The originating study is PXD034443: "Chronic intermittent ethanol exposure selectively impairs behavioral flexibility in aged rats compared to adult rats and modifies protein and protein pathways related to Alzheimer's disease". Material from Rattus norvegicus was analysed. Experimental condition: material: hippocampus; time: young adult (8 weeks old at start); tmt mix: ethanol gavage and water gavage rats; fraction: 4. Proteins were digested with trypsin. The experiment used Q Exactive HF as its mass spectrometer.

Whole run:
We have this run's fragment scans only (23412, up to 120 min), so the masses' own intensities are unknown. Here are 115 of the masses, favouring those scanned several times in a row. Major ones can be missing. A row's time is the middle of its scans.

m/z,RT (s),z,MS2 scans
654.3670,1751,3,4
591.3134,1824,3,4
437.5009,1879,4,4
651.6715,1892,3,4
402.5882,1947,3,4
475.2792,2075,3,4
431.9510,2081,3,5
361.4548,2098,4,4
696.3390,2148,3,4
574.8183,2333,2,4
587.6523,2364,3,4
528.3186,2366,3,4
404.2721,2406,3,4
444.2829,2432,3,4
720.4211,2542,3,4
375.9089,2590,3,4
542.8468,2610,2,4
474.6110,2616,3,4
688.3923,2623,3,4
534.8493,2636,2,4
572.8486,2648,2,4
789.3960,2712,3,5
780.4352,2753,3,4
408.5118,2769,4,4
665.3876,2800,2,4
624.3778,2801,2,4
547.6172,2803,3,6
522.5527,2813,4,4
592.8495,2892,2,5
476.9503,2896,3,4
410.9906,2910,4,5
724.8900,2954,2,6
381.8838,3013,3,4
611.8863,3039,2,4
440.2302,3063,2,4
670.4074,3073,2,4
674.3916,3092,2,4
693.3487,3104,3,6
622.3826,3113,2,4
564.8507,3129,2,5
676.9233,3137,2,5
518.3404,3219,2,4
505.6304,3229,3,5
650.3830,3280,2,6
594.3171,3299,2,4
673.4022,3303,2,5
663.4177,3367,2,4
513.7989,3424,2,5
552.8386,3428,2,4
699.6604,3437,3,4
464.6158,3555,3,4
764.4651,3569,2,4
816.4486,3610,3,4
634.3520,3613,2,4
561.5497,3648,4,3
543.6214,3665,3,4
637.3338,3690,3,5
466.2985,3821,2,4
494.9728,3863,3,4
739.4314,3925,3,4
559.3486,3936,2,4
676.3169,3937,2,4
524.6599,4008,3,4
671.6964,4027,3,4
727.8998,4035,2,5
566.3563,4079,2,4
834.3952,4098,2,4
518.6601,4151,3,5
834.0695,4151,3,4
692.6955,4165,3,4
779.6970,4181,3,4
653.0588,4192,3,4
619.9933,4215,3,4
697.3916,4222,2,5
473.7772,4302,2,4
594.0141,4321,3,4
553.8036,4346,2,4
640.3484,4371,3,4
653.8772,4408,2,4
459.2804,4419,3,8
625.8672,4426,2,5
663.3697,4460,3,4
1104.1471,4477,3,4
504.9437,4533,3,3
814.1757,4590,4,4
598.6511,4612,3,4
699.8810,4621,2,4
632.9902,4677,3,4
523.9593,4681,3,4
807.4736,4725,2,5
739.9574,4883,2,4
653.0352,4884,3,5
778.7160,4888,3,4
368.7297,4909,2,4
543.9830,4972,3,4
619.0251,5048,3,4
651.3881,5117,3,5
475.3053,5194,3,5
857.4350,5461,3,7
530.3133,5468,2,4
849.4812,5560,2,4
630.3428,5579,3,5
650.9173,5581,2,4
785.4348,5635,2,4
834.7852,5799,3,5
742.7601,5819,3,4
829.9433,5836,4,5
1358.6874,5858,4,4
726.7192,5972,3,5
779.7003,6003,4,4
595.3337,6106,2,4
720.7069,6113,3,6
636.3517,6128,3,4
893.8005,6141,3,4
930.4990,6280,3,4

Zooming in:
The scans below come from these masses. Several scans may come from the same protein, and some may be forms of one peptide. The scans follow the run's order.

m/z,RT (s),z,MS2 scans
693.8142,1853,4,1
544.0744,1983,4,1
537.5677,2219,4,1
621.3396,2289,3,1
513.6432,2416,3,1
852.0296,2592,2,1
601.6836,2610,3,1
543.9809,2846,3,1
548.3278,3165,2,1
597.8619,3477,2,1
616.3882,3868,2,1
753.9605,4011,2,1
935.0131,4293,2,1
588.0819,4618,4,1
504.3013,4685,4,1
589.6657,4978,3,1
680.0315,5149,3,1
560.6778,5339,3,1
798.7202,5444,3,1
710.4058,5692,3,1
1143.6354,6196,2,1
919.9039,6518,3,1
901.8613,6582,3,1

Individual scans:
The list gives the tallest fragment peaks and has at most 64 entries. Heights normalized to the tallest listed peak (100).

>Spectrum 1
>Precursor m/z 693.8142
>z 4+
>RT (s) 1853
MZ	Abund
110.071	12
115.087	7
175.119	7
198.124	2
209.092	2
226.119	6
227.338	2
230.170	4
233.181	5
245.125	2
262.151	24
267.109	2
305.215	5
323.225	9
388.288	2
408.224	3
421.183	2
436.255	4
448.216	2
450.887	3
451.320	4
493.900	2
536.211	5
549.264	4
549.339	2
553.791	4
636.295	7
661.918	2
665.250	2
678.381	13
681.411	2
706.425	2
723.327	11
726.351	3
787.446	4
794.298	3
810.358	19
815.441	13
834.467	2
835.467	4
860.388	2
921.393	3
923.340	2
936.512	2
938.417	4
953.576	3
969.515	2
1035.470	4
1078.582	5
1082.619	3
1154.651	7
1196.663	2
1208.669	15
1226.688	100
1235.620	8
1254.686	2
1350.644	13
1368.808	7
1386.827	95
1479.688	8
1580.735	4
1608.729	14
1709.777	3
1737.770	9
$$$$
Annotation: 175.119 (y1), 262.151 (y2), 448.216 (y4), 549.264 (y5), 636.295 (y6), 723.327 (y7), 810.358 (y8), 938.417 (y9), 1035.470 (y10), 436.255 (b1), 549.339 (b2), 678.381 (b3), 815.441 (b4), 408.224 (b4++), 969.515 (b6), 553.791 (b7++), 1235.620 (b8), 1350.644 (b9), 450.887 (b9+++), 1479.688 (b10), 493.900 (b10+++), 1608.729 (b11), 1737.770 (b12), 245.125 (y2-NH3), 921.393 (y9-NH3), 860.388 (b12-H2O++), 787.446 (a4), 1580.735 (a11), 1709.777 (a12), 421.183 (EHPG internal), 536.211 (PGHED internal), 665.250 (PGHEDE internal), 110.071 (immonium H), 305.215 (tag ion)
Candidates, best first:
  [TMTpro]-MIEHPGHEDEEEPQSSSTADSR (near certain)

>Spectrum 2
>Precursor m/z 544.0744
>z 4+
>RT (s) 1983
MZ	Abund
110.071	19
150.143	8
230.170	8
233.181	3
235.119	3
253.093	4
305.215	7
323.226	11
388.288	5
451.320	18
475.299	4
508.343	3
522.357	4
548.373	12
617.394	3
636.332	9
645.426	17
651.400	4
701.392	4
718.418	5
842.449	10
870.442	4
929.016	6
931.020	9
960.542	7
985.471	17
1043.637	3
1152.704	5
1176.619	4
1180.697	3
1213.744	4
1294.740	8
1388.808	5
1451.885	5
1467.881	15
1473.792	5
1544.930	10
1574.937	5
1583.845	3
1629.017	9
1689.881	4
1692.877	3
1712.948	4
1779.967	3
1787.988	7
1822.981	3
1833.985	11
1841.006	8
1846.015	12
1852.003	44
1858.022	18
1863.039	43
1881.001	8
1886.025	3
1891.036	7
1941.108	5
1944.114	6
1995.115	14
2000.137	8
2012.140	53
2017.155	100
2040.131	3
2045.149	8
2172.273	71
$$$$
Annotation: 451.320 (y1), 1213.744 (y5), 718.418 (b3), 960.542 (b5), 1176.619 (b7), 701.392 (b3-NH3), 305.215 (tag ion)
Candidates, best first:
  [TMTpro]-RQELESENK[TMTpro]K[TMTpro] (very likely)

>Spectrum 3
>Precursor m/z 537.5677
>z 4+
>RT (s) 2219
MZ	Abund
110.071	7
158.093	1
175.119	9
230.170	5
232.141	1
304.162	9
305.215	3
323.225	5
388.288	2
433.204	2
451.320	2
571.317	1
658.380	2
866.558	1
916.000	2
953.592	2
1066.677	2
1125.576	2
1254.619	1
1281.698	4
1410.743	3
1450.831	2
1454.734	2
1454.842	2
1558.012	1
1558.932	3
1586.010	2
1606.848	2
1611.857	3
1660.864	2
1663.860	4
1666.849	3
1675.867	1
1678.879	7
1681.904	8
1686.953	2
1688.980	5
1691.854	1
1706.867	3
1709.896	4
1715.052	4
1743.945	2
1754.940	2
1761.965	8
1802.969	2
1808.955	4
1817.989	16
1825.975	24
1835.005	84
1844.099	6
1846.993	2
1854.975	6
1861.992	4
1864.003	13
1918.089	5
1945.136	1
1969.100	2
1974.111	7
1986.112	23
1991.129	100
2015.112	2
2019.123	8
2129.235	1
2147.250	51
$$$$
Annotation: 175.119 (y1), 304.162 (y2), 433.204 (y3), 1281.698 (y8), 1410.743 (y9), 866.558 (b2), 953.592 (b3), 1066.677 (b4), 1586.010 (b6), 1715.052 (b7), 1844.099 (b8), 658.380 (b9+++), 158.093 (y1-NH3), 1558.012 (a6), 2147.250 (p), 305.215 (tag ion)
Candidates, best first:
  [TMTpro]-K[TMTpro]ESLSK[TMTpro]EEER (very likely)

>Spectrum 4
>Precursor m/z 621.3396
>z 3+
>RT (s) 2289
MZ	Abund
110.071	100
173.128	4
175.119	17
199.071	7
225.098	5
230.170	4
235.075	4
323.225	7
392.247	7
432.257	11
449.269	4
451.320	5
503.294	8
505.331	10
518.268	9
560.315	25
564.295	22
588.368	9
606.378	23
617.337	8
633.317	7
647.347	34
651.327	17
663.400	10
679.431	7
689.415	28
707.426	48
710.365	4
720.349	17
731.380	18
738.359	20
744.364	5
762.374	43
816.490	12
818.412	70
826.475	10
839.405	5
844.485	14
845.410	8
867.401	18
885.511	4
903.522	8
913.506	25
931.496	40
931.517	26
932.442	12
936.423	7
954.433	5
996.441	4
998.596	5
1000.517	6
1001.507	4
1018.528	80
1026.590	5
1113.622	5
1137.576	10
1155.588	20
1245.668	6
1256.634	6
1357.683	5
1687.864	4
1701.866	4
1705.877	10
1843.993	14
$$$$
Annotation: 175.119 (y1), 518.268 (y4), 617.337 (y5), 731.380 (y6), 818.412 (y7), 931.496 (y8), 1018.528 (y9), 1155.588 (y10), 1256.634 (y11), 1357.683 (y12), 392.247 (b1), 505.331 (b2), 606.378 (b3), 707.426 (b4), 844.485 (b5), 931.517 (b6), 1245.668 (b9), 1000.517 (y9-H2O), 1001.507 (y9-NH3), 1137.576 (y10-H2O), 588.368 (b3-H2O), 689.415 (b4-H2O), 826.475 (b5-H2O), 913.506 (b6-H2O), 1026.590 (b7-H2O), 1113.622 (b8-H2O), 679.431 (a4), 816.490 (a5), 903.522 (a6), 225.098 (HS internal), 110.071 (immonium H)
Candidates, best first:
  [TMTpro]-SLTTHSISNVQQSR (near certain)

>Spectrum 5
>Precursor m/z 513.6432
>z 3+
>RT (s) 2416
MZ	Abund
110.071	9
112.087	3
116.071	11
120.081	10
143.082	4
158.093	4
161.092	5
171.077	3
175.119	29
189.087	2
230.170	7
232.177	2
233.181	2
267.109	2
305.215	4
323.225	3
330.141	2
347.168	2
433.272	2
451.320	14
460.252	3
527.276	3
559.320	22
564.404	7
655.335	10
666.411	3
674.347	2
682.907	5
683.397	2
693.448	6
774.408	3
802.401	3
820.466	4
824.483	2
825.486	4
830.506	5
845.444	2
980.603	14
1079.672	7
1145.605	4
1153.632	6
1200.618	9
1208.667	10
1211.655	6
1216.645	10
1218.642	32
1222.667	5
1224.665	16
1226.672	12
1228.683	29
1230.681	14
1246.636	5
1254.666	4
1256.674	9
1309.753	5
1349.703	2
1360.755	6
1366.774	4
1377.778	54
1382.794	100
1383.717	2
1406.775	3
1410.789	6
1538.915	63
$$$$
Annotation: 175.119 (y1), 347.168 (y3), 460.252 (y4), 559.320 (y5), 674.347 (y6), 433.272 (b1), 980.603 (b3), 1079.672 (b4), 682.907 (b7++), 158.093 (y1-NH3), 330.141 (y3-NH3), 1538.915 (p), 112.087 (immonium R-NH3), 305.215 (tag ion)
Candidates, best first:
  [TMTpro]-QK[TMTpro]DVLGDR (very likely)

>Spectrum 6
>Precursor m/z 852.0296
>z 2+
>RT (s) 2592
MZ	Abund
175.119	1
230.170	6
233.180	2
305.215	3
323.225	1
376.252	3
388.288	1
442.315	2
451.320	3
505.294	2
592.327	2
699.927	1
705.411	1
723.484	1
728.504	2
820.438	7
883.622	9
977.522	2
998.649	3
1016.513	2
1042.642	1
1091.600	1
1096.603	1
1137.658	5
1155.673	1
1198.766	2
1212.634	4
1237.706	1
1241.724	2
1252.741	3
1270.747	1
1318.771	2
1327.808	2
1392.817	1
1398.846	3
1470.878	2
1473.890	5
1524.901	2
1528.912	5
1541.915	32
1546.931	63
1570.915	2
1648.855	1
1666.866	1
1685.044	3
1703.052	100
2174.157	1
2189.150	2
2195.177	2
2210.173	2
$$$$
Annotation: 451.320 (y1), 883.622 (y2), 998.649 (y3), 1198.766 (y5), 1327.808 (y6), 376.252 (b1), 505.294 (b2), 592.327 (b3), 705.411 (b4), 820.438 (b5), 1252.741 (b6), 1703.052 (p), 305.215 (tag ion)
Candidates, best first:
  [TMTpro]-AESIDK[TMTpro]K[TMTpro] (very likely)

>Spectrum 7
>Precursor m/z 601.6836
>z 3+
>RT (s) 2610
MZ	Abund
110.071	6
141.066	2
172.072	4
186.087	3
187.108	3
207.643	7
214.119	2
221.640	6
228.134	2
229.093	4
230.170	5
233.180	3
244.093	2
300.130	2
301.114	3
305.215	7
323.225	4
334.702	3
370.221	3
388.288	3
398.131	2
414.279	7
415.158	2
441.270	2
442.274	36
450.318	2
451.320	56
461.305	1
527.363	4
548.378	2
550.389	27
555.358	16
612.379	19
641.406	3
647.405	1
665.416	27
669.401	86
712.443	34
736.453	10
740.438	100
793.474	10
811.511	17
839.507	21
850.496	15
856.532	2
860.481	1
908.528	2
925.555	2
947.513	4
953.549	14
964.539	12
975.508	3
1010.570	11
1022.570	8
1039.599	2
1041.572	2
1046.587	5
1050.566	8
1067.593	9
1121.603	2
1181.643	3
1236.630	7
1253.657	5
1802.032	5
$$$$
Annotation: 451.320 (y1), 550.389 (y2), 665.416 (y3), 736.453 (y4), 793.474 (y5), 850.496 (y6), 964.539 (y7), 442.274 (b1), 221.640 (b1++), 555.358 (b2), 612.379 (b3), 669.401 (b4), 740.438 (b5), 839.507 (b6), 953.549 (b7), 1010.570 (b8), 1067.593 (b9), 1253.657 (b11), 647.405 (y3-H2O), 947.513 (y7-NH3), 1046.587 (y8-NH3), 1050.566 (b9-NH3), 1121.603 (b10-NH3), 1236.630 (b11-NH3), 414.279 (a1), 527.363 (a2), 641.406 (a4), 712.443 (a5), 811.511 (a6), 925.555 (a7), 1039.599 (a9), 172.072 (NG internal), 186.087 (GGA internal), 214.119 (VN internal), 228.134 (LGG internal), 229.093 (NGG internal), 244.093 (GAD internal), 300.130 (NGGA internal), 301.114 (GGAD internal), 110.071 (immonium H), 305.215 (tag ion)
Candidates, best first:
  [TMTpro]-HLGGAVNGGADVK[TMTpro] (near certain)

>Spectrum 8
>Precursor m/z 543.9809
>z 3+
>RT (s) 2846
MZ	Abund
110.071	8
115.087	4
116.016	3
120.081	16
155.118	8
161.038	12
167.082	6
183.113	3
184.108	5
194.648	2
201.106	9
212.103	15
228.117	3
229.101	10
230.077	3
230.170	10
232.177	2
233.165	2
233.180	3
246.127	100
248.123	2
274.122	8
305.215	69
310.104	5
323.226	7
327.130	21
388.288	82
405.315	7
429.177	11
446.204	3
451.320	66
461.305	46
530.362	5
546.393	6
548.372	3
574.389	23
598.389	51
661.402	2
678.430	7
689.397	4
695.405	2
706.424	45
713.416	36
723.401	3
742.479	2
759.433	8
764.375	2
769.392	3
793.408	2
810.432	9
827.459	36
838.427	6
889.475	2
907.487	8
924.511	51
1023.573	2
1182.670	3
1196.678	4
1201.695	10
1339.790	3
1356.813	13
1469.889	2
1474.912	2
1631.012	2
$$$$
Annotation: 451.320 (y1), 598.389 (y2), 713.416 (y3), 827.459 (y4), 924.511 (y5), 1356.813 (y6), 1469.889 (y7), 274.122 (b2), 706.424 (b3), 695.405 (y3-H2O), 810.432 (y4-NH3), 907.487 (y5-NH3), 1339.790 (y6-NH3), 689.397 (b3-NH3), 246.127 (a2), 678.430 (a3), 184.108 (PN-CO internal), 212.103 (PN internal), 230.077 (ND internal), 327.130 (PND internal), 530.362 (K[TMTpro]P internal), 546.393 (IK[TMTpro] internal), 759.433 (K[TMTpro]PND internal), 120.081 (immonium F), 305.215 (tag ion)
Candidates, best first:
  C[Carbamidomethyl]IK[TMTpro]PNDFK[TMTpro] (near certain)

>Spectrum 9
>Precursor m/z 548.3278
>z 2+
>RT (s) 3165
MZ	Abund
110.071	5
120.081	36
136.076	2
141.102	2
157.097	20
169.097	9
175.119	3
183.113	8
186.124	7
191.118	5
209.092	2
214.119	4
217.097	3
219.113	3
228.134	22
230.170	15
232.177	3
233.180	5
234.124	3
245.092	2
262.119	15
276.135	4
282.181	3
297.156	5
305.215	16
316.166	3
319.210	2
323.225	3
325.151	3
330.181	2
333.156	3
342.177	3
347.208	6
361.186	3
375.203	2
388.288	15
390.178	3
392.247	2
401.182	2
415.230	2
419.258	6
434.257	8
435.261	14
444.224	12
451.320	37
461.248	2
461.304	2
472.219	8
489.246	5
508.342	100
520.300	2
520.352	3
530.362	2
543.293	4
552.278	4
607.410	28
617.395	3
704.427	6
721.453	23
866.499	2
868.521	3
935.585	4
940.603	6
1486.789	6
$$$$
Annotation: 451.320 (y1), 508.342 (y2), 607.410 (y3), 721.453 (y4), 868.521 (y5), 157.097 (b2), 228.134 (b3), 375.203 (b4), 489.246 (b5), 704.427 (y4-NH3), 472.219 (b5-NH3), 347.208 (a4), 461.248 (a5), 186.124 (NV-CO internal), 191.118 (AF-CO internal), 214.119 (NV internal), 219.113 (AF internal), 234.124 (FN-CO internal), 262.119 (FN internal), 276.135 (GAF internal), 333.156 (AFN internal), 361.186 (FNV internal), 390.178 (GAFN internal), 120.081 (immonium F), 305.215 (tag ion)
Candidates, best first:
  VGAFNVGK[TMTpro] (near certain)

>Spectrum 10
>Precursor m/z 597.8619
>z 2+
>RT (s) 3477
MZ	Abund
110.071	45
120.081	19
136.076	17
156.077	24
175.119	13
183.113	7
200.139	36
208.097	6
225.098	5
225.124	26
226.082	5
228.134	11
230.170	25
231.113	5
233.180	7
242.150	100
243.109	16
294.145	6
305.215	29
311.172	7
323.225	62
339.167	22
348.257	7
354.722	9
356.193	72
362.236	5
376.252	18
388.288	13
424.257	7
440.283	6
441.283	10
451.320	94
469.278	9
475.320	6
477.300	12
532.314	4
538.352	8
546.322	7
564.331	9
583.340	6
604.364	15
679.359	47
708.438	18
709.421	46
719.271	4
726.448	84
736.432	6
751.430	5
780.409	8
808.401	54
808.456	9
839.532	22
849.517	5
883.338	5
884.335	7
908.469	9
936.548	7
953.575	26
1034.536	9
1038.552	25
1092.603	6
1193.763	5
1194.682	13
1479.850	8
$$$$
Annotation: 451.320 (y1), 726.448 (y3), 839.532 (y4), 953.575 (y5), 242.150 (b2), 356.193 (b3), 469.278 (b4), 708.438 (y3-H2O), 709.421 (y3-NH3), 936.548 (y5-NH3), 225.124 (b2-NH3), 339.167 (b3-NH3), 441.283 (a4), 200.139 (NI-CO internal), 228.134 (NI internal), 243.109 (QN internal), 120.081 (immonium F), 305.215 (tag ion)
Candidates, best first:
  LQNIQFK[TMTpro] (very likely)

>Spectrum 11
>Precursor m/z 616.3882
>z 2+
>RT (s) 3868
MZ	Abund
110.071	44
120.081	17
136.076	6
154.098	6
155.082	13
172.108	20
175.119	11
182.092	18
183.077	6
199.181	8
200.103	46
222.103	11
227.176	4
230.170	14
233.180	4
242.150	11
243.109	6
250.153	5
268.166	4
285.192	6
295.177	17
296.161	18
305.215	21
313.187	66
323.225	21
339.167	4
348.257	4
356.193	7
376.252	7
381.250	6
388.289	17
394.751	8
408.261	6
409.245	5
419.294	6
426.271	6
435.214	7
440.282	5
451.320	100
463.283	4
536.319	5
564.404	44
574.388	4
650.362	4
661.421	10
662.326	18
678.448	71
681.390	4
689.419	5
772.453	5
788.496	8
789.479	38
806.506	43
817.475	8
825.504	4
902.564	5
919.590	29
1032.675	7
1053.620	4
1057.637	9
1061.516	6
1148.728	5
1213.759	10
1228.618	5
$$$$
Annotation: 451.320 (y1), 564.404 (y2), 678.448 (y3), 806.506 (y4), 919.590 (y5), 1032.675 (y6), 200.103 (b2), 313.187 (b3), 426.271 (b4), 661.421 (y3-NH3), 788.496 (y4-H2O), 789.479 (y4-NH3), 902.564 (y5-NH3), 182.092 (b2-H2O), 183.077 (b2-NH3), 295.177 (b3-H2O), 296.161 (b3-NH3), 408.261 (b4-H2O), 409.245 (b4-NH3), 536.319 (b5-H2O), 650.362 (b6-H2O), 172.108 (a2), 285.192 (a3), 199.181 (LL-CO internal), 227.176 (LL internal), 242.150 (LQ internal), 243.109 (QN internal), 356.193 (LQN internal), 305.215 (tag ion)
Candidates, best first:
  QALLQNLK[TMTpro] (near certain)

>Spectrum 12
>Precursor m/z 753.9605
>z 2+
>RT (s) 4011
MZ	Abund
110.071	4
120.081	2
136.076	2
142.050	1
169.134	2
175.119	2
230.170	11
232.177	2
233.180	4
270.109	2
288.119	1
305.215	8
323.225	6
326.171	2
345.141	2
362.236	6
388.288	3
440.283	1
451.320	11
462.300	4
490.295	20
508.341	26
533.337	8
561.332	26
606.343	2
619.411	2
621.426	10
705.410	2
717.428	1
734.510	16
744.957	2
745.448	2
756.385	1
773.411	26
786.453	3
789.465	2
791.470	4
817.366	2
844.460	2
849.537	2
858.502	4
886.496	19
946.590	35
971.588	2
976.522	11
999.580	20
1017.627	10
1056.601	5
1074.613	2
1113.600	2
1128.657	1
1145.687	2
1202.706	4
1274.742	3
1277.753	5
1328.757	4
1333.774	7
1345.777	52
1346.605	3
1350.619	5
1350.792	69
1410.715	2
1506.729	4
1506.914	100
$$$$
Annotation: 451.320 (y1), 508.341 (y2), 621.426 (y3), 734.510 (y4), 849.537 (y5), 946.590 (y6), 1017.627 (y7), 1145.687 (y8), 362.236 (b1), 490.295 (b2), 561.332 (b3), 773.411 (b5), 886.496 (b6), 999.580 (b7), 1056.601 (b8), 1128.657 (y8-NH3), 756.385 (b5-NH3), 462.300 (a2), 533.337 (a3), 858.502 (a6), 971.588 (a7), 744.957 (p-H2O++), 745.448 (p-NH3++), 1506.914 (p), 326.171 (PDL internal), 305.215 (tag ion)
Candidates, best first:
  [TMTpro]-GQAPDLIGK[TMTpro] (near certain)

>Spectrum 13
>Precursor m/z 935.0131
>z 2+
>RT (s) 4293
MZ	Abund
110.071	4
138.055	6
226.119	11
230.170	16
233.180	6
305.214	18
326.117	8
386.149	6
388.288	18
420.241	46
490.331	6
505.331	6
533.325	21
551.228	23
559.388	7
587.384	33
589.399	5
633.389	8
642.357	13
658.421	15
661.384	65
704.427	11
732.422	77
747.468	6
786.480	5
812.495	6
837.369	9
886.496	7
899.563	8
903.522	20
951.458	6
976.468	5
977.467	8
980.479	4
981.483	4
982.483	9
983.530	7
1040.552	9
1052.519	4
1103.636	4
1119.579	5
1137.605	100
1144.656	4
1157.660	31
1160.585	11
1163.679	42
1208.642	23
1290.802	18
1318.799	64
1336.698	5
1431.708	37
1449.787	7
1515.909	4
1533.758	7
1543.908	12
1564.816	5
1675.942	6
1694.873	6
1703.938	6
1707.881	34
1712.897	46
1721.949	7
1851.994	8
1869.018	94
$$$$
Annotation: 326.117 (y2), 551.228 (y4), 983.530 (y5), 1040.552 (y6), 1137.605 (y7), 1208.642 (y8), 1336.698 (y9), 1449.787 (y10), 420.241 (b1), 533.325 (b2), 661.384 (b3), 732.422 (b4), 886.496 (b6), 1318.799 (b7), 1543.908 (b9), 1703.938 (b10), 505.331 (a2), 633.389 (a3), 704.427 (a4), 1290.802 (a7), 1515.909 (a9), 1675.942 (a10), 1869.018 (p), 226.119 (PQ internal), 386.149 (PQC[Carbamidomethyl] internal), 490.331 (GK[TMTpro] internal), 587.384 (PGK[TMTpro] internal), 658.421 (K[TMTpro]PQ internal), 812.495 (PGK[TMTpro]PQ internal), 305.214 (tag ion)
Candidates, best first:
  [TMTpro]-DIQAPGK[TMTpro]PQC[Carbamidomethyl]F (near certain)

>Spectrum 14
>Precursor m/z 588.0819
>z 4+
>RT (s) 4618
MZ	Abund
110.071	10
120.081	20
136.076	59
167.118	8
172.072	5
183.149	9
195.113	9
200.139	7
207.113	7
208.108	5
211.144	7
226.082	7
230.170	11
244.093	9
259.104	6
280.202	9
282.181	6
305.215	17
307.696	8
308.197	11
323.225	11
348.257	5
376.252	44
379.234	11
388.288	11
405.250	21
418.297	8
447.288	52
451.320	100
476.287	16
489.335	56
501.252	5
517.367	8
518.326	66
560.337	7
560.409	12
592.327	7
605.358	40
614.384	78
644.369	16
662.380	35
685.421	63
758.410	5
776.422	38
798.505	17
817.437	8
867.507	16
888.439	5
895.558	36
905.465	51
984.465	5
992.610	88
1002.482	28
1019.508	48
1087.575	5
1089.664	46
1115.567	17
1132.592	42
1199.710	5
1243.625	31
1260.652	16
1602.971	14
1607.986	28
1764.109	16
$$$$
Annotation: 451.320 (y1), 614.384 (y2), 307.696 (y2++), 685.421 (y3), 798.505 (y4), 895.558 (y5), 992.610 (y6), 1089.664 (y7), 376.252 (b1), 447.288 (b2), 518.326 (b3), 605.358 (b4), 662.380 (b5), 776.422 (b6), 905.465 (b7), 1019.508 (b8), 1132.592 (b9), 1260.652 (b10), 644.369 (b5-H2O), 758.410 (b6-H2O), 888.439 (b7-NH3), 1002.482 (b8-NH3), 1115.567 (b9-NH3), 1243.625 (b10-NH3), 348.257 (a1), 167.118 (PP-CO internal), 172.072 (GN internal), 183.149 (PL-CO internal), 195.113 (PP internal), 211.144 (PL internal), 226.082 (NE-H2O internal), 244.093 (NE internal), 259.104 (SGN internal), 282.181 (PLA internal), 308.197 (PPL internal), 379.234 (PPLA internal), 405.250 (PPPL internal), 476.287 (PPPLA internal), 136.076 (immonium Y), 305.215 (tag ion)
Candidates, best first:
  [TMTpro]-AAASGNENIQPPPLAYK[TMTpro] (near certain)

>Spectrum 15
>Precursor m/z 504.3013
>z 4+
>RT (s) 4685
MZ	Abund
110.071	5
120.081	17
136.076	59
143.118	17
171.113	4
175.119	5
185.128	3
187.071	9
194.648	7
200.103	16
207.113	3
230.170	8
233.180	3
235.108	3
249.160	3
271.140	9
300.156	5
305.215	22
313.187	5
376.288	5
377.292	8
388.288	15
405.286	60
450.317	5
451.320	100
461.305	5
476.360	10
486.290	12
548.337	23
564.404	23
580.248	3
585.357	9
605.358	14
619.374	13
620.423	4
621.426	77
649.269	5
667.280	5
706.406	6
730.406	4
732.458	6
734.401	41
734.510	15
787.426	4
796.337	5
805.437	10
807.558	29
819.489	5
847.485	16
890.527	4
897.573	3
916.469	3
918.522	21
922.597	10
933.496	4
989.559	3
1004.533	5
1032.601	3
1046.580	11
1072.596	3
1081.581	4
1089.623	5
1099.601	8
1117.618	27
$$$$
Annotation: 451.320 (y1), 564.404 (y2), 621.426 (y3), 734.510 (y4), 897.573 (y5), 548.337 (b2), 605.358 (b3), 734.401 (b4), 847.485 (b5), 918.522 (b6), 1046.580 (b7), 1117.618 (b8), 1099.601 (b8-H2O), 706.406 (a4), 819.489 (a5), 890.527 (a6), 1089.623 (a8), 143.118 (IG-CO internal), 171.113 (IG internal), 185.128 (IA internal), 187.071 (GE internal), 200.103 (AQ internal), 207.113 (AY-CO internal), 235.108 (AY internal), 271.140 (AQA internal), 300.156 (GEI internal), 313.187 (IAQ internal), 619.374 (K[TMTpro]GE internal), 732.458 (K[TMTpro]GEI internal), 136.076 (immonium Y), 305.215 (tag ion)
Candidates, best first:
  DK[TMTpro]GEIAQAYIGLK[TMTpro] (near certain)

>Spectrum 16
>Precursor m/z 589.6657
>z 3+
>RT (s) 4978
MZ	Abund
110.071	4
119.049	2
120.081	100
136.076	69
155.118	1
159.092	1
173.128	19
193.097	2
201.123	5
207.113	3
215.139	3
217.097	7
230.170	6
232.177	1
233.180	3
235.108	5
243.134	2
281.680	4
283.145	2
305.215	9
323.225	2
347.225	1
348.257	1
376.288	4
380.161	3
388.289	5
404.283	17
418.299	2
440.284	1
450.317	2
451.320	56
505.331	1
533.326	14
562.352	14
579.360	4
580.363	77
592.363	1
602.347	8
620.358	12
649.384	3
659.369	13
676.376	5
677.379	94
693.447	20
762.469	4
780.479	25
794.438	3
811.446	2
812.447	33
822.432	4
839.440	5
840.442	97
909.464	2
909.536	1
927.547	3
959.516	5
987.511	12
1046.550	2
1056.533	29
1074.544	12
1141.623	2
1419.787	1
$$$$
Annotation: 451.320 (y1), 580.363 (y2), 693.447 (y3), 347.225 (y3++), 780.479 (y4), 927.547 (y5), 404.283 (b1), 533.326 (b2), 620.358 (b3), 677.379 (b4), 840.442 (b5), 987.511 (b6), 1074.544 (b7), 562.352 (y2-H2O), 281.680 (y2-H2O++), 762.469 (y4-H2O), 909.536 (y5-H2O), 602.347 (b3-H2O), 659.369 (b4-H2O), 822.432 (b5-H2O), 1056.533 (b7-H2O), 376.288 (a1), 505.331 (a2), 592.363 (a3), 649.384 (a4), 812.447 (a5), 959.516 (a6), 1046.550 (a7), 173.128 (SL-CO internal), 201.123 (SL internal), 207.113 (FS-CO internal), 215.139 (LE-CO internal), 217.097 (FS-H2O internal), 235.108 (FS internal), 243.134 (LE internal), 120.081 (immonium F), 136.076 (immonium Y), 305.215 (tag ion)
Candidates, best first:
  [TMTpro]-VESGYFSLEK[TMTpro] (near certain)

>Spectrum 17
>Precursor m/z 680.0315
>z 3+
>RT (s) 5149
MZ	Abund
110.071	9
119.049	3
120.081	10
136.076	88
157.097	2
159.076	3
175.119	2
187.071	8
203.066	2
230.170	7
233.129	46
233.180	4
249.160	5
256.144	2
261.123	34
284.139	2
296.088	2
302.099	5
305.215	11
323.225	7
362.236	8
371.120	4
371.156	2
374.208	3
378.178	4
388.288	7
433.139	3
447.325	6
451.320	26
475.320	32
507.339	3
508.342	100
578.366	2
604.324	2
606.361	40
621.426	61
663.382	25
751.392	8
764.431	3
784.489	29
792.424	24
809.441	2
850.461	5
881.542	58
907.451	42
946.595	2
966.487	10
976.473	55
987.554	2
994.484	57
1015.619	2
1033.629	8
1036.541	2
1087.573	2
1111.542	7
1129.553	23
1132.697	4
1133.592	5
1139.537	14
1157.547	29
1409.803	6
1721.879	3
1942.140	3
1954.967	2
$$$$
Annotation: 451.320 (y1), 508.342 (y2), 621.426 (y3), 784.489 (y4), 881.542 (y5), 362.236 (b1), 475.320 (b2), 606.361 (b3), 663.382 (b4), 792.424 (b5), 907.451 (b6), 994.484 (b7), 1157.547 (b8), 976.473 (b7-H2O), 1139.537 (b8-H2O), 447.325 (a2), 578.366 (a3), 764.431 (a5), 966.487 (a7), 1129.553 (a8), 159.076 (GE-CO internal), 187.071 (GE internal), 203.066 (DS internal), 233.129 (YP-CO internal), 261.123 (YP internal), 302.099 (GED internal), 374.208 (PYI internal), 433.139 (MGED internal), 136.076 (immonium Y), 305.215 (tag ion)
Candidates, best first:
  [TMTpro]-GIMGEDSYPYIGK[TMTpro] (near certain)

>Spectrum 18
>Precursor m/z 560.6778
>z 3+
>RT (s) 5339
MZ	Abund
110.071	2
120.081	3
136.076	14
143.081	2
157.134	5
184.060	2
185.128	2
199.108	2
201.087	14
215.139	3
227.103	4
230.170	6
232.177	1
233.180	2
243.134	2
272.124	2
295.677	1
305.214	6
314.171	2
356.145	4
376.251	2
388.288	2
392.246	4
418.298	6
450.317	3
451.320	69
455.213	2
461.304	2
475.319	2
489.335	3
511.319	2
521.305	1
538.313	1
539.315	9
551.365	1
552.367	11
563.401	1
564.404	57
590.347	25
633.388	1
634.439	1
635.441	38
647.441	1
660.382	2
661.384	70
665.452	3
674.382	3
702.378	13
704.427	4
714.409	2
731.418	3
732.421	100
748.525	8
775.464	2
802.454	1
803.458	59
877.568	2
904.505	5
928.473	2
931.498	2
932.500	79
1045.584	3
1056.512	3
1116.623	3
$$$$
Annotation: 451.320 (y1), 564.404 (y2), 635.441 (y3), 748.525 (y4), 877.568 (y5), 418.298 (b1), 475.319 (b2), 590.347 (b3), 661.384 (b4), 732.421 (b5), 803.458 (b6), 932.500 (b7), 1045.584 (b8), 1116.623 (b9), 714.409 (b5-H2O), 633.388 (a4), 704.427 (a5), 775.464 (a6), 904.505 (a7), 143.081 (AA internal), 157.134 (LA-CO internal), 185.128 (LA internal), 201.087 (AE internal), 215.139 (EL-CO internal), 243.134 (EL internal), 272.124 (AAE internal), 314.171 (AEL internal), 305.214 (tag ion)
Candidates, best first:
  [TMTpro]-LGDAAAELAIK[TMTpro] (near certain)

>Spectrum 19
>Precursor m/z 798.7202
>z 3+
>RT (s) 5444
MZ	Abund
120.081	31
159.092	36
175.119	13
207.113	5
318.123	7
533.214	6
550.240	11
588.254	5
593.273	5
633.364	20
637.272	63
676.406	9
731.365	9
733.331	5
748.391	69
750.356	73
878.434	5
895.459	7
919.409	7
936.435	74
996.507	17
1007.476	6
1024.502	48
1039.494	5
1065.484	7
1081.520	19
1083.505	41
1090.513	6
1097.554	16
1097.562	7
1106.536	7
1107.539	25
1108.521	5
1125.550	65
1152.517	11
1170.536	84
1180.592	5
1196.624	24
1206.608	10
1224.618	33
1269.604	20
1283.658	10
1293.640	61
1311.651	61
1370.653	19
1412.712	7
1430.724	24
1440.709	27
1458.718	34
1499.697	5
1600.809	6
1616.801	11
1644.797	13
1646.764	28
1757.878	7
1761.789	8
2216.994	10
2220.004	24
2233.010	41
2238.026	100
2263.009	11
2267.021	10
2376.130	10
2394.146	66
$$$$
Annotation: 175.119 (y1), 550.240 (y4), 637.272 (y5), 750.356 (y6), 936.435 (y7), 1083.505 (y8), 1170.536 (y9), 1269.604 (y10), 1370.653 (y11), 1499.697 (y12), 1646.764 (y13), 1761.789 (y14), 633.364 (b3), 748.391 (b4), 895.459 (b5), 1024.502 (b6), 1125.550 (b7), 1224.618 (b8), 1311.651 (b9), 1458.718 (b10), 1644.797 (b11), 1757.878 (b12), 318.123 (y2-NH3), 533.214 (y4-NH3), 733.331 (y6-NH3), 919.409 (y7-NH3), 1065.484 (y8-H2O), 1152.517 (y9-H2O), 731.365 (b4-NH3), 878.434 (b5-NH3), 1007.476 (b6-NH3), 1107.539 (b7-H2O), 1108.521 (b7-NH3), 1206.608 (b8-H2O), 1293.640 (b9-H2O), 1440.709 (b10-H2O), 996.507 (a6), 1097.554 (a7), 1196.624 (a8), 1283.658 (a9), 1430.724 (a10), 1616.801 (a11), 2394.146 (p), 120.081 (immonium F), 159.092 (immonium W)
Candidates, best first:
  [TMTpro]-RGDDFETVSFWLSNTC[Carbamidomethyl]R (near certain)

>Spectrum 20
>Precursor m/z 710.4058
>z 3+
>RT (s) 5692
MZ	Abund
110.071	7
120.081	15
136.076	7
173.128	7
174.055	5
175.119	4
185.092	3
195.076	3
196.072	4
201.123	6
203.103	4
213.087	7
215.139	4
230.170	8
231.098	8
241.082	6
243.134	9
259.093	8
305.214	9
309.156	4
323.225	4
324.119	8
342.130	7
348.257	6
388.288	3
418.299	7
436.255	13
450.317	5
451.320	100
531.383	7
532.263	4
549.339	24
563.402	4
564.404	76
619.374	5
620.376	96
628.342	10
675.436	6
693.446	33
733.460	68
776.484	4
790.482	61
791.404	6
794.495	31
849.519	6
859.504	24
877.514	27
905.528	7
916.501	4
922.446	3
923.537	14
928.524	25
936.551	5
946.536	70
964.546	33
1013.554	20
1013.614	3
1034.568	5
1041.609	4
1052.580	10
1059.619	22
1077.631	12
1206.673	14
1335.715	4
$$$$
Annotation: 451.320 (y1), 564.404 (y2), 693.446 (y3), 794.495 (y4), 923.537 (y5), 1052.580 (y6), 436.255 (b1), 549.339 (b2), 620.376 (b3), 733.460 (b4), 790.482 (b5), 877.514 (b6), 964.546 (b7), 1077.631 (b8), 1206.673 (b9), 1335.715 (b10), 675.436 (y3-H2O), 776.484 (y4-H2O), 905.528 (y5-H2O), 1034.568 (y6-H2O), 859.504 (b6-H2O), 946.536 (b7-H2O), 1059.619 (b8-H2O), 849.519 (a6), 936.551 (a7), 173.128 (SL-CO internal), 201.123 (SL internal), 203.103 (ET-CO internal), 213.087 (ET-H2O internal), 215.139 (LE-CO internal), 231.098 (ET internal), 241.082 (EE-H2O internal), 243.134 (LE internal), 259.093 (EE internal), 305.214 (tag ion)
Candidates, best first:
  [TMTpro]-MIALGSSLEETEIK[TMTpro] (near certain)

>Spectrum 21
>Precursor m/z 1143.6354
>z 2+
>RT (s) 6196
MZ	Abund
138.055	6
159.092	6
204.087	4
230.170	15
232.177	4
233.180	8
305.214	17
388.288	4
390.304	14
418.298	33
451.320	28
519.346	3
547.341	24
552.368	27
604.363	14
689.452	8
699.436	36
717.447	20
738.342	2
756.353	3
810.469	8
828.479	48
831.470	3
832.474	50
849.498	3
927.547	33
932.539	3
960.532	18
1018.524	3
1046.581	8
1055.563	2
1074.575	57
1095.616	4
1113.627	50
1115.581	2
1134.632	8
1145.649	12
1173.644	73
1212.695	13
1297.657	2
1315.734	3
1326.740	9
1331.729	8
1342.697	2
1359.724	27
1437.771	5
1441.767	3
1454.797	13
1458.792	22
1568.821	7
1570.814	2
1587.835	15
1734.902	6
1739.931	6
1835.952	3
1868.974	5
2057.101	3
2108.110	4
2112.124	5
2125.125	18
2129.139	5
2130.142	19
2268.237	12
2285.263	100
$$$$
Annotation: 451.320 (y1), 552.368 (y2), 699.436 (y3), 828.479 (y4), 927.547 (y5), 1113.627 (y6), 1212.695 (y7), 1326.740 (y8), 1454.797 (y9), 1739.931 (y12), 1868.974 (y13), 418.298 (b1), 547.341 (b2), 604.363 (b3), 717.447 (b4), 832.474 (b5), 960.532 (b6), 1074.575 (b7), 1173.644 (b8), 1359.724 (b9), 1458.792 (b10), 1587.835 (b11), 1734.902 (b12), 1835.952 (b13), 810.469 (y4-H2O), 1095.616 (y6-H2O), 1437.771 (y9-NH3), 1342.697 (b9-NH3), 1441.767 (b10-NH3), 1570.814 (b11-NH3), 390.304 (a1), 519.346 (a2), 689.452 (a4), 932.539 (a6), 1046.581 (a7), 1145.649 (a8), 1331.729 (a9), 1134.632 (p-H2O++), 159.092 (immonium W), 305.214 (tag ion)
Candidates, best first:
  [TMTpro]-IEGLDQNVWVEFTK[TMTpro] (near certain)

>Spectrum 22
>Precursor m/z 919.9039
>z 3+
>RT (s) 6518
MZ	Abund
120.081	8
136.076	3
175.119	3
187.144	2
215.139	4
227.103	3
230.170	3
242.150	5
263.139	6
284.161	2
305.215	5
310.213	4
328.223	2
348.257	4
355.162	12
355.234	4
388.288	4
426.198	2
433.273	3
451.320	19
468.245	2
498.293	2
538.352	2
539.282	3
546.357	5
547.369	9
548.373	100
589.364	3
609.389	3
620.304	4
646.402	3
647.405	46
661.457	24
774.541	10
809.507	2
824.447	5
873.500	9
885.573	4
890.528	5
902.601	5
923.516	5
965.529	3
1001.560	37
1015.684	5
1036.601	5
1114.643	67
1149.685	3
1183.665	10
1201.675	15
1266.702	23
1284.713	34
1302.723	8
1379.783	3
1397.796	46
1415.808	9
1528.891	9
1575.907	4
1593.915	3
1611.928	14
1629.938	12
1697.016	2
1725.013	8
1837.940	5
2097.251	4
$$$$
Annotation: 451.320 (y1), 548.373 (y2), 661.457 (y3), 774.541 (y4), 902.601 (y5), 1015.684 (y6), 433.273 (b1), 546.357 (b2), 647.405 (b3), 873.500 (b5), 1001.560 (b6), 1114.643 (b7), 1201.675 (b8), 1302.723 (b9), 1415.808 (b10), 1528.891 (b11), 1629.938 (b12), 2097.251 (b16), 885.573 (y5-NH3), 1183.665 (b8-H2O), 1284.713 (b9-H2O), 1397.796 (b10-H2O), 1611.928 (b12-H2O), 1725.013 (b13-H2O), 187.144 (LT-CO internal), 215.139 (LT internal), 227.103 (PE internal), 242.150 (QL internal), 310.213 (TLL-H2O internal), 328.223 (TLL internal), 355.162 (PEQ internal), 355.234 (LLQ internal), 468.245 (PEQL internal), 305.215 (tag ion)
Candidates, best first:
  [TMTpro]-QLTPEQLSTLLTLLQLLPK[TMTpro] (near certain)

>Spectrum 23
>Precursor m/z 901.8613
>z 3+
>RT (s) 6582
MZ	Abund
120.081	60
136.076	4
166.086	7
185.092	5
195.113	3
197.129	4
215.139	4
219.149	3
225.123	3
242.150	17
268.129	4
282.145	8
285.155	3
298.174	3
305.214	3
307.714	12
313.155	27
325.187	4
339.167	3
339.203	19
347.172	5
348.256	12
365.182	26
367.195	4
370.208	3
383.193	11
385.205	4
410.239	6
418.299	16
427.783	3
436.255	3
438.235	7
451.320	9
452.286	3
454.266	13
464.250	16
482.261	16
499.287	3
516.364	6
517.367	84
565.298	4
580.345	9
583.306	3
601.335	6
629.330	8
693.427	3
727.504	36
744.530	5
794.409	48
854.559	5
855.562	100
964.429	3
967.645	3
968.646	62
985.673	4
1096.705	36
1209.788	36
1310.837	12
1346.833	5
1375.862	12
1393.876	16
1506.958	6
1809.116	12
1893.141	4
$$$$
Annotation: 166.086 (y1), 313.155 (y2), 794.409 (y7), 418.299 (b1), 517.367 (b2), 727.504 (b4), 855.562 (b5), 968.646 (b6), 1096.705 (b7), 1209.788 (b8), 1310.837 (b9), 1809.116 (b14), 1393.876 (b10-H2O), 1506.958 (b11-H2O), 1893.141 (b15-NH3), 185.092 (PS internal), 195.113 (PP internal), 197.129 (VP internal), 215.139 (LT internal), 242.150 (LQ internal), 282.145 (PPS internal), 285.155 (LGN internal), 339.203 (PLQ internal), 370.208 (QIQ internal), 383.193 (TPPS internal), 385.205 (PSTV internal), 452.286 (PLQI internal), 482.261 (PPSTV internal), 580.345 (PLQIQ internal), 629.330 (PPSTVF internal), 693.427 (PLQIQL internal), 120.081 (immonium F), 305.214 (tag ion)
Candidates, best first:
  [TMTpro]-LVPLQIQLTTLGNLTPPSTVFF (near certain)

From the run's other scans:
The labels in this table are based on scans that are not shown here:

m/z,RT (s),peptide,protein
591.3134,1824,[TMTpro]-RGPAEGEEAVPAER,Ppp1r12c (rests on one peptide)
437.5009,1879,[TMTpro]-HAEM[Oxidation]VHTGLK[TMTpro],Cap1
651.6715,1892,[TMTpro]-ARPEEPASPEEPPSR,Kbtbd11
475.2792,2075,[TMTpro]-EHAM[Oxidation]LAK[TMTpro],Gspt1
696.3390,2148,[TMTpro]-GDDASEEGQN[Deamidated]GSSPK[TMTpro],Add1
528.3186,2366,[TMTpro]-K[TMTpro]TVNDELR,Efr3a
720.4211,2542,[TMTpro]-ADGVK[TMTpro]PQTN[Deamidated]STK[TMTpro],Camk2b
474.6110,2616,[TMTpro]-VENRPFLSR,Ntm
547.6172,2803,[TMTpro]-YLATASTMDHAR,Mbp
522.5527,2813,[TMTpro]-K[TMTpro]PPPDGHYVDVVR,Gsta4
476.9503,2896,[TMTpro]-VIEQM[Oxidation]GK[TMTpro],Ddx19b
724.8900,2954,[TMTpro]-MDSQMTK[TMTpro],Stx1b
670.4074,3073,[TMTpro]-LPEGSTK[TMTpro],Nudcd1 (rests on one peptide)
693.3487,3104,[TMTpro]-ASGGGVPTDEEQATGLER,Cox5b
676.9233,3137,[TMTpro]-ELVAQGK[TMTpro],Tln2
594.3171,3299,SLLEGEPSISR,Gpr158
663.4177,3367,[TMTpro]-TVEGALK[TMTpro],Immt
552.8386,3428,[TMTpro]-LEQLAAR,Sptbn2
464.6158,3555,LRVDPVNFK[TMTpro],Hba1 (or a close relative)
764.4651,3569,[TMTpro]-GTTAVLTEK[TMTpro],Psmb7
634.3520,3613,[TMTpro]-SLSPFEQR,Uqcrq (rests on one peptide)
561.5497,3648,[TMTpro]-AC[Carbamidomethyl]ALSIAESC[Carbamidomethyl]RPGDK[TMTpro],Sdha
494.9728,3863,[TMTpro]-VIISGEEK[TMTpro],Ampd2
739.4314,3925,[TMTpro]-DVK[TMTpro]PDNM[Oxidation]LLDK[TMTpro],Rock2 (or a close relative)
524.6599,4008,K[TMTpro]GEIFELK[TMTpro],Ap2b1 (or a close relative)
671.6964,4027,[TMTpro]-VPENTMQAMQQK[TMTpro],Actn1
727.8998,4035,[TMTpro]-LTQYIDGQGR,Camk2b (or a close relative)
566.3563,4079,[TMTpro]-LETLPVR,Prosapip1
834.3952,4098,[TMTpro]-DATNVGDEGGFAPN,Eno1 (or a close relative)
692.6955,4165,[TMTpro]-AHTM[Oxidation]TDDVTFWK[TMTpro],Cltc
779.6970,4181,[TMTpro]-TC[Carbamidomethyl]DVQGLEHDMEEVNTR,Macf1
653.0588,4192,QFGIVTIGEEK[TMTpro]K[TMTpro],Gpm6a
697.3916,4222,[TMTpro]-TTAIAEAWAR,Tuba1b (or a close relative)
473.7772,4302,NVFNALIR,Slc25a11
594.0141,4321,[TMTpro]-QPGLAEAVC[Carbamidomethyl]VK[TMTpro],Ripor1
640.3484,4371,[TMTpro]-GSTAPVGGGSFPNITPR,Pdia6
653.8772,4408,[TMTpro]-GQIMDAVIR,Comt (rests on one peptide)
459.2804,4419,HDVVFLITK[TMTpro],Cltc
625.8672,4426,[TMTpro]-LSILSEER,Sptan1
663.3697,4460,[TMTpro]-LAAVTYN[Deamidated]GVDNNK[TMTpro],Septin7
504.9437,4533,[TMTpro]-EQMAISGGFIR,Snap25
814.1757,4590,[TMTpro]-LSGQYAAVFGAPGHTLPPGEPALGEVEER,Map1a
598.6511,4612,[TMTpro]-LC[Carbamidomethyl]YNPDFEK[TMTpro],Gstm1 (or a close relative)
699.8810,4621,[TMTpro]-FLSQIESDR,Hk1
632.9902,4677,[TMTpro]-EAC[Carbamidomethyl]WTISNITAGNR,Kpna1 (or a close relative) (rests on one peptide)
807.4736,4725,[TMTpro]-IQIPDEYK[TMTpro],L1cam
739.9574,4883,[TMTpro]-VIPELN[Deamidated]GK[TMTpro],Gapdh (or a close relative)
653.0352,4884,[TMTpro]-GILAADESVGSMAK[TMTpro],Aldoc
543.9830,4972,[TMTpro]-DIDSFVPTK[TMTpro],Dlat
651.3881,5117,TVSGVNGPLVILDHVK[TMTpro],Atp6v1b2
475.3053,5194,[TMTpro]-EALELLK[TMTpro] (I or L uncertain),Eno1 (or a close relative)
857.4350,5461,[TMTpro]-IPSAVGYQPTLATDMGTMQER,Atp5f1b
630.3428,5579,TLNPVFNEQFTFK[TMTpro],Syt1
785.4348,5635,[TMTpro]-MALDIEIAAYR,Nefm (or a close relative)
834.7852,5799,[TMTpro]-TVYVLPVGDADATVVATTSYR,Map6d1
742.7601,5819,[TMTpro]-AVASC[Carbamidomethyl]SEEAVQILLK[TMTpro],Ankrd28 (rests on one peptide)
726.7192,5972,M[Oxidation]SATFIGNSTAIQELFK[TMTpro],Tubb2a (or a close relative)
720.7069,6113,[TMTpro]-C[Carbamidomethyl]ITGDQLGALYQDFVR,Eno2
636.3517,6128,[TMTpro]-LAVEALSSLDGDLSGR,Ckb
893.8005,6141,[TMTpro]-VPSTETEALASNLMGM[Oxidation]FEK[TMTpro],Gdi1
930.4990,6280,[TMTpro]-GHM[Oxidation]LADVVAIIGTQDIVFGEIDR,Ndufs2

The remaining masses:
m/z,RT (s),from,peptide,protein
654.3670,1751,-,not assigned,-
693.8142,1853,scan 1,[TMTpro]-MIEHPGHEDEEEPQSSSTADSR,Herc1
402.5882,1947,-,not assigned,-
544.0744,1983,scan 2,[TMTpro]-RQELESENK[TMTpro]K[TMTpro],Myo5a (or a close relative)
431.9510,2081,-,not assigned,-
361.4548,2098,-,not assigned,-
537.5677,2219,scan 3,[TMTpro]-K[TMTpro]ESLSK[TMTpro]EEER,Abcb7
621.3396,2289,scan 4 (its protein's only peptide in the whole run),[TMTpro]-SLTTHSISNVQQSR,Spats2 (rests on one peptide)
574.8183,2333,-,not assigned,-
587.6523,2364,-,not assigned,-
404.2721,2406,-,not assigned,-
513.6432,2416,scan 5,[TMTpro]-QK[TMTpro]DVLGDR,Myo5a
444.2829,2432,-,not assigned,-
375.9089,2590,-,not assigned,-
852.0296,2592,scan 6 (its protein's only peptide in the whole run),[TMTpro]-AESIDK[TMTpro]K[TMTpro],Chmp5 (rests on one peptide)
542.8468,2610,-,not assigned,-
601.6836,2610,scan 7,[TMTpro]-HLGGAVNGGADVK[TMTpro],Ptprn
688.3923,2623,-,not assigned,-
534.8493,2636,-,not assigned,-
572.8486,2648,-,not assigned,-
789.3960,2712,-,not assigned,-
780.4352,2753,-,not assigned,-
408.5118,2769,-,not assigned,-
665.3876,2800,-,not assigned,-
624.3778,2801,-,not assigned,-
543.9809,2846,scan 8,C[Carbamidomethyl]IK[TMTpro]PNDFK[TMTpro],Myo5a
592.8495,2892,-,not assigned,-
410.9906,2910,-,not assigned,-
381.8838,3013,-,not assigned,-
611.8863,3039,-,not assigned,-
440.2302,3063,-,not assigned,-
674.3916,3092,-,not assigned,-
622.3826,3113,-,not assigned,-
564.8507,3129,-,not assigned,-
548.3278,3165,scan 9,VGAFNVGK[TMTpro],Rab3gap2
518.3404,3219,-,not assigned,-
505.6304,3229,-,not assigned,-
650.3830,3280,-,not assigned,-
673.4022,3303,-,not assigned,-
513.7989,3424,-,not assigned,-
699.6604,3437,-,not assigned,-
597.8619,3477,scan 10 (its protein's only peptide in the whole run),LQNIQFK[TMTpro],Acads (rests on one peptide)
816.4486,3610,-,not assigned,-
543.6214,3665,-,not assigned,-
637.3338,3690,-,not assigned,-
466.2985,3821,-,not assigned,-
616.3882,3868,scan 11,QALLQNLK[TMTpro],Mprip
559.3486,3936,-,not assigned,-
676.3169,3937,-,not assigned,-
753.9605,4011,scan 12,[TMTpro]-GQAPDLIGK[TMTpro],Herc1
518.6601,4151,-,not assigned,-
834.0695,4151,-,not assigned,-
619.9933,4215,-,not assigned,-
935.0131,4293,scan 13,[TMTpro]-DIQAPGK[TMTpro]PQC[Carbamidomethyl]F,Elp1
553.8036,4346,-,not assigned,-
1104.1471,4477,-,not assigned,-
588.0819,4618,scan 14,[TMTpro]-AAASGNENIQPPPLAYK[TMTpro],Rab3gap2
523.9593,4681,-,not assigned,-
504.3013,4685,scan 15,DK[TMTpro]GEIAQAYIGLK[TMTpro],Myo5a
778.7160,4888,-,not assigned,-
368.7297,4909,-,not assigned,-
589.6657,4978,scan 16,[TMTpro]-VESGYFSLEK[TMTpro],Mprip
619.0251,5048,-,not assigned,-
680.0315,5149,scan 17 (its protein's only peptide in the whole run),[TMTpro]-GIMGEDSYPYIGK[TMTpro],Ctsh (rests on one peptide)
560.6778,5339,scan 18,[TMTpro]-LGDAAAELAIK[TMTpro],Mprip
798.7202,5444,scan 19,[TMTpro]-RGDDFETVSFWLSNTC[Carbamidomethyl]R,Myo5a
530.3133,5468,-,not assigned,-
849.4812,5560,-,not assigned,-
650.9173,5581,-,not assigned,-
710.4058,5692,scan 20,[TMTpro]-MIALGSSLEETEIK[TMTpro],Mprip
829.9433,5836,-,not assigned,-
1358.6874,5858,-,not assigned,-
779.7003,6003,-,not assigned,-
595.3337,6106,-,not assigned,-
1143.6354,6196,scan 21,[TMTpro]-IEGLDQNVWVEFTK[TMTpro],Kyat3
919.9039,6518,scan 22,[TMTpro]-QLTPEQLSTLLTLLQLLPK[TMTpro],Ptprn
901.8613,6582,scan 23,[TMTpro]-LVPLQIQLTTLGNLTPPSTVFF,Isoc1

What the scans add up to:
- Scans 1 and 12: 2 peptides of HECT and RLD domain containing E3 ubiquitin protein ligase family member 1 (Herc1, A0A0G2JTT6). These scans cover residues 2790-2811 and 3051-3059 of its 4869 residues.
- Scans 2, 5, 8, 15 and 19: 5 peptides of Unconventional myosin-Va (Myo5a, Q9QYF3). These scans cover residues 660-667, 716-723, 1208-1217, 1304-1316 and 1520-1536 of its 1828 residues. 1 of the peptides could also come from a close relative.
- Scans 7 and 22: 2 peptides of Receptor-type tyrosine-protein phosphatase-like N (Ptprn, Q63259). These scans cover residues 354-372 and 377-389 of its 983 residues.
- Scans 9 and 14: 2 peptides of Rab3 GTPase-activating protein non-catalytic subunit (Rab3gap2, Q5U1Z0). These scans cover residues 236-252 and 484-491 of its 1386 residues.
- Scans 11, 16, 18 and 20: 4 peptides of Myosin phosphatase Rho interacting protein (Mprip, A0A0G2JUR5). These scans cover residues 269-278, 910-920, 1038-1045 and 1199-1212 of its 2428 residues.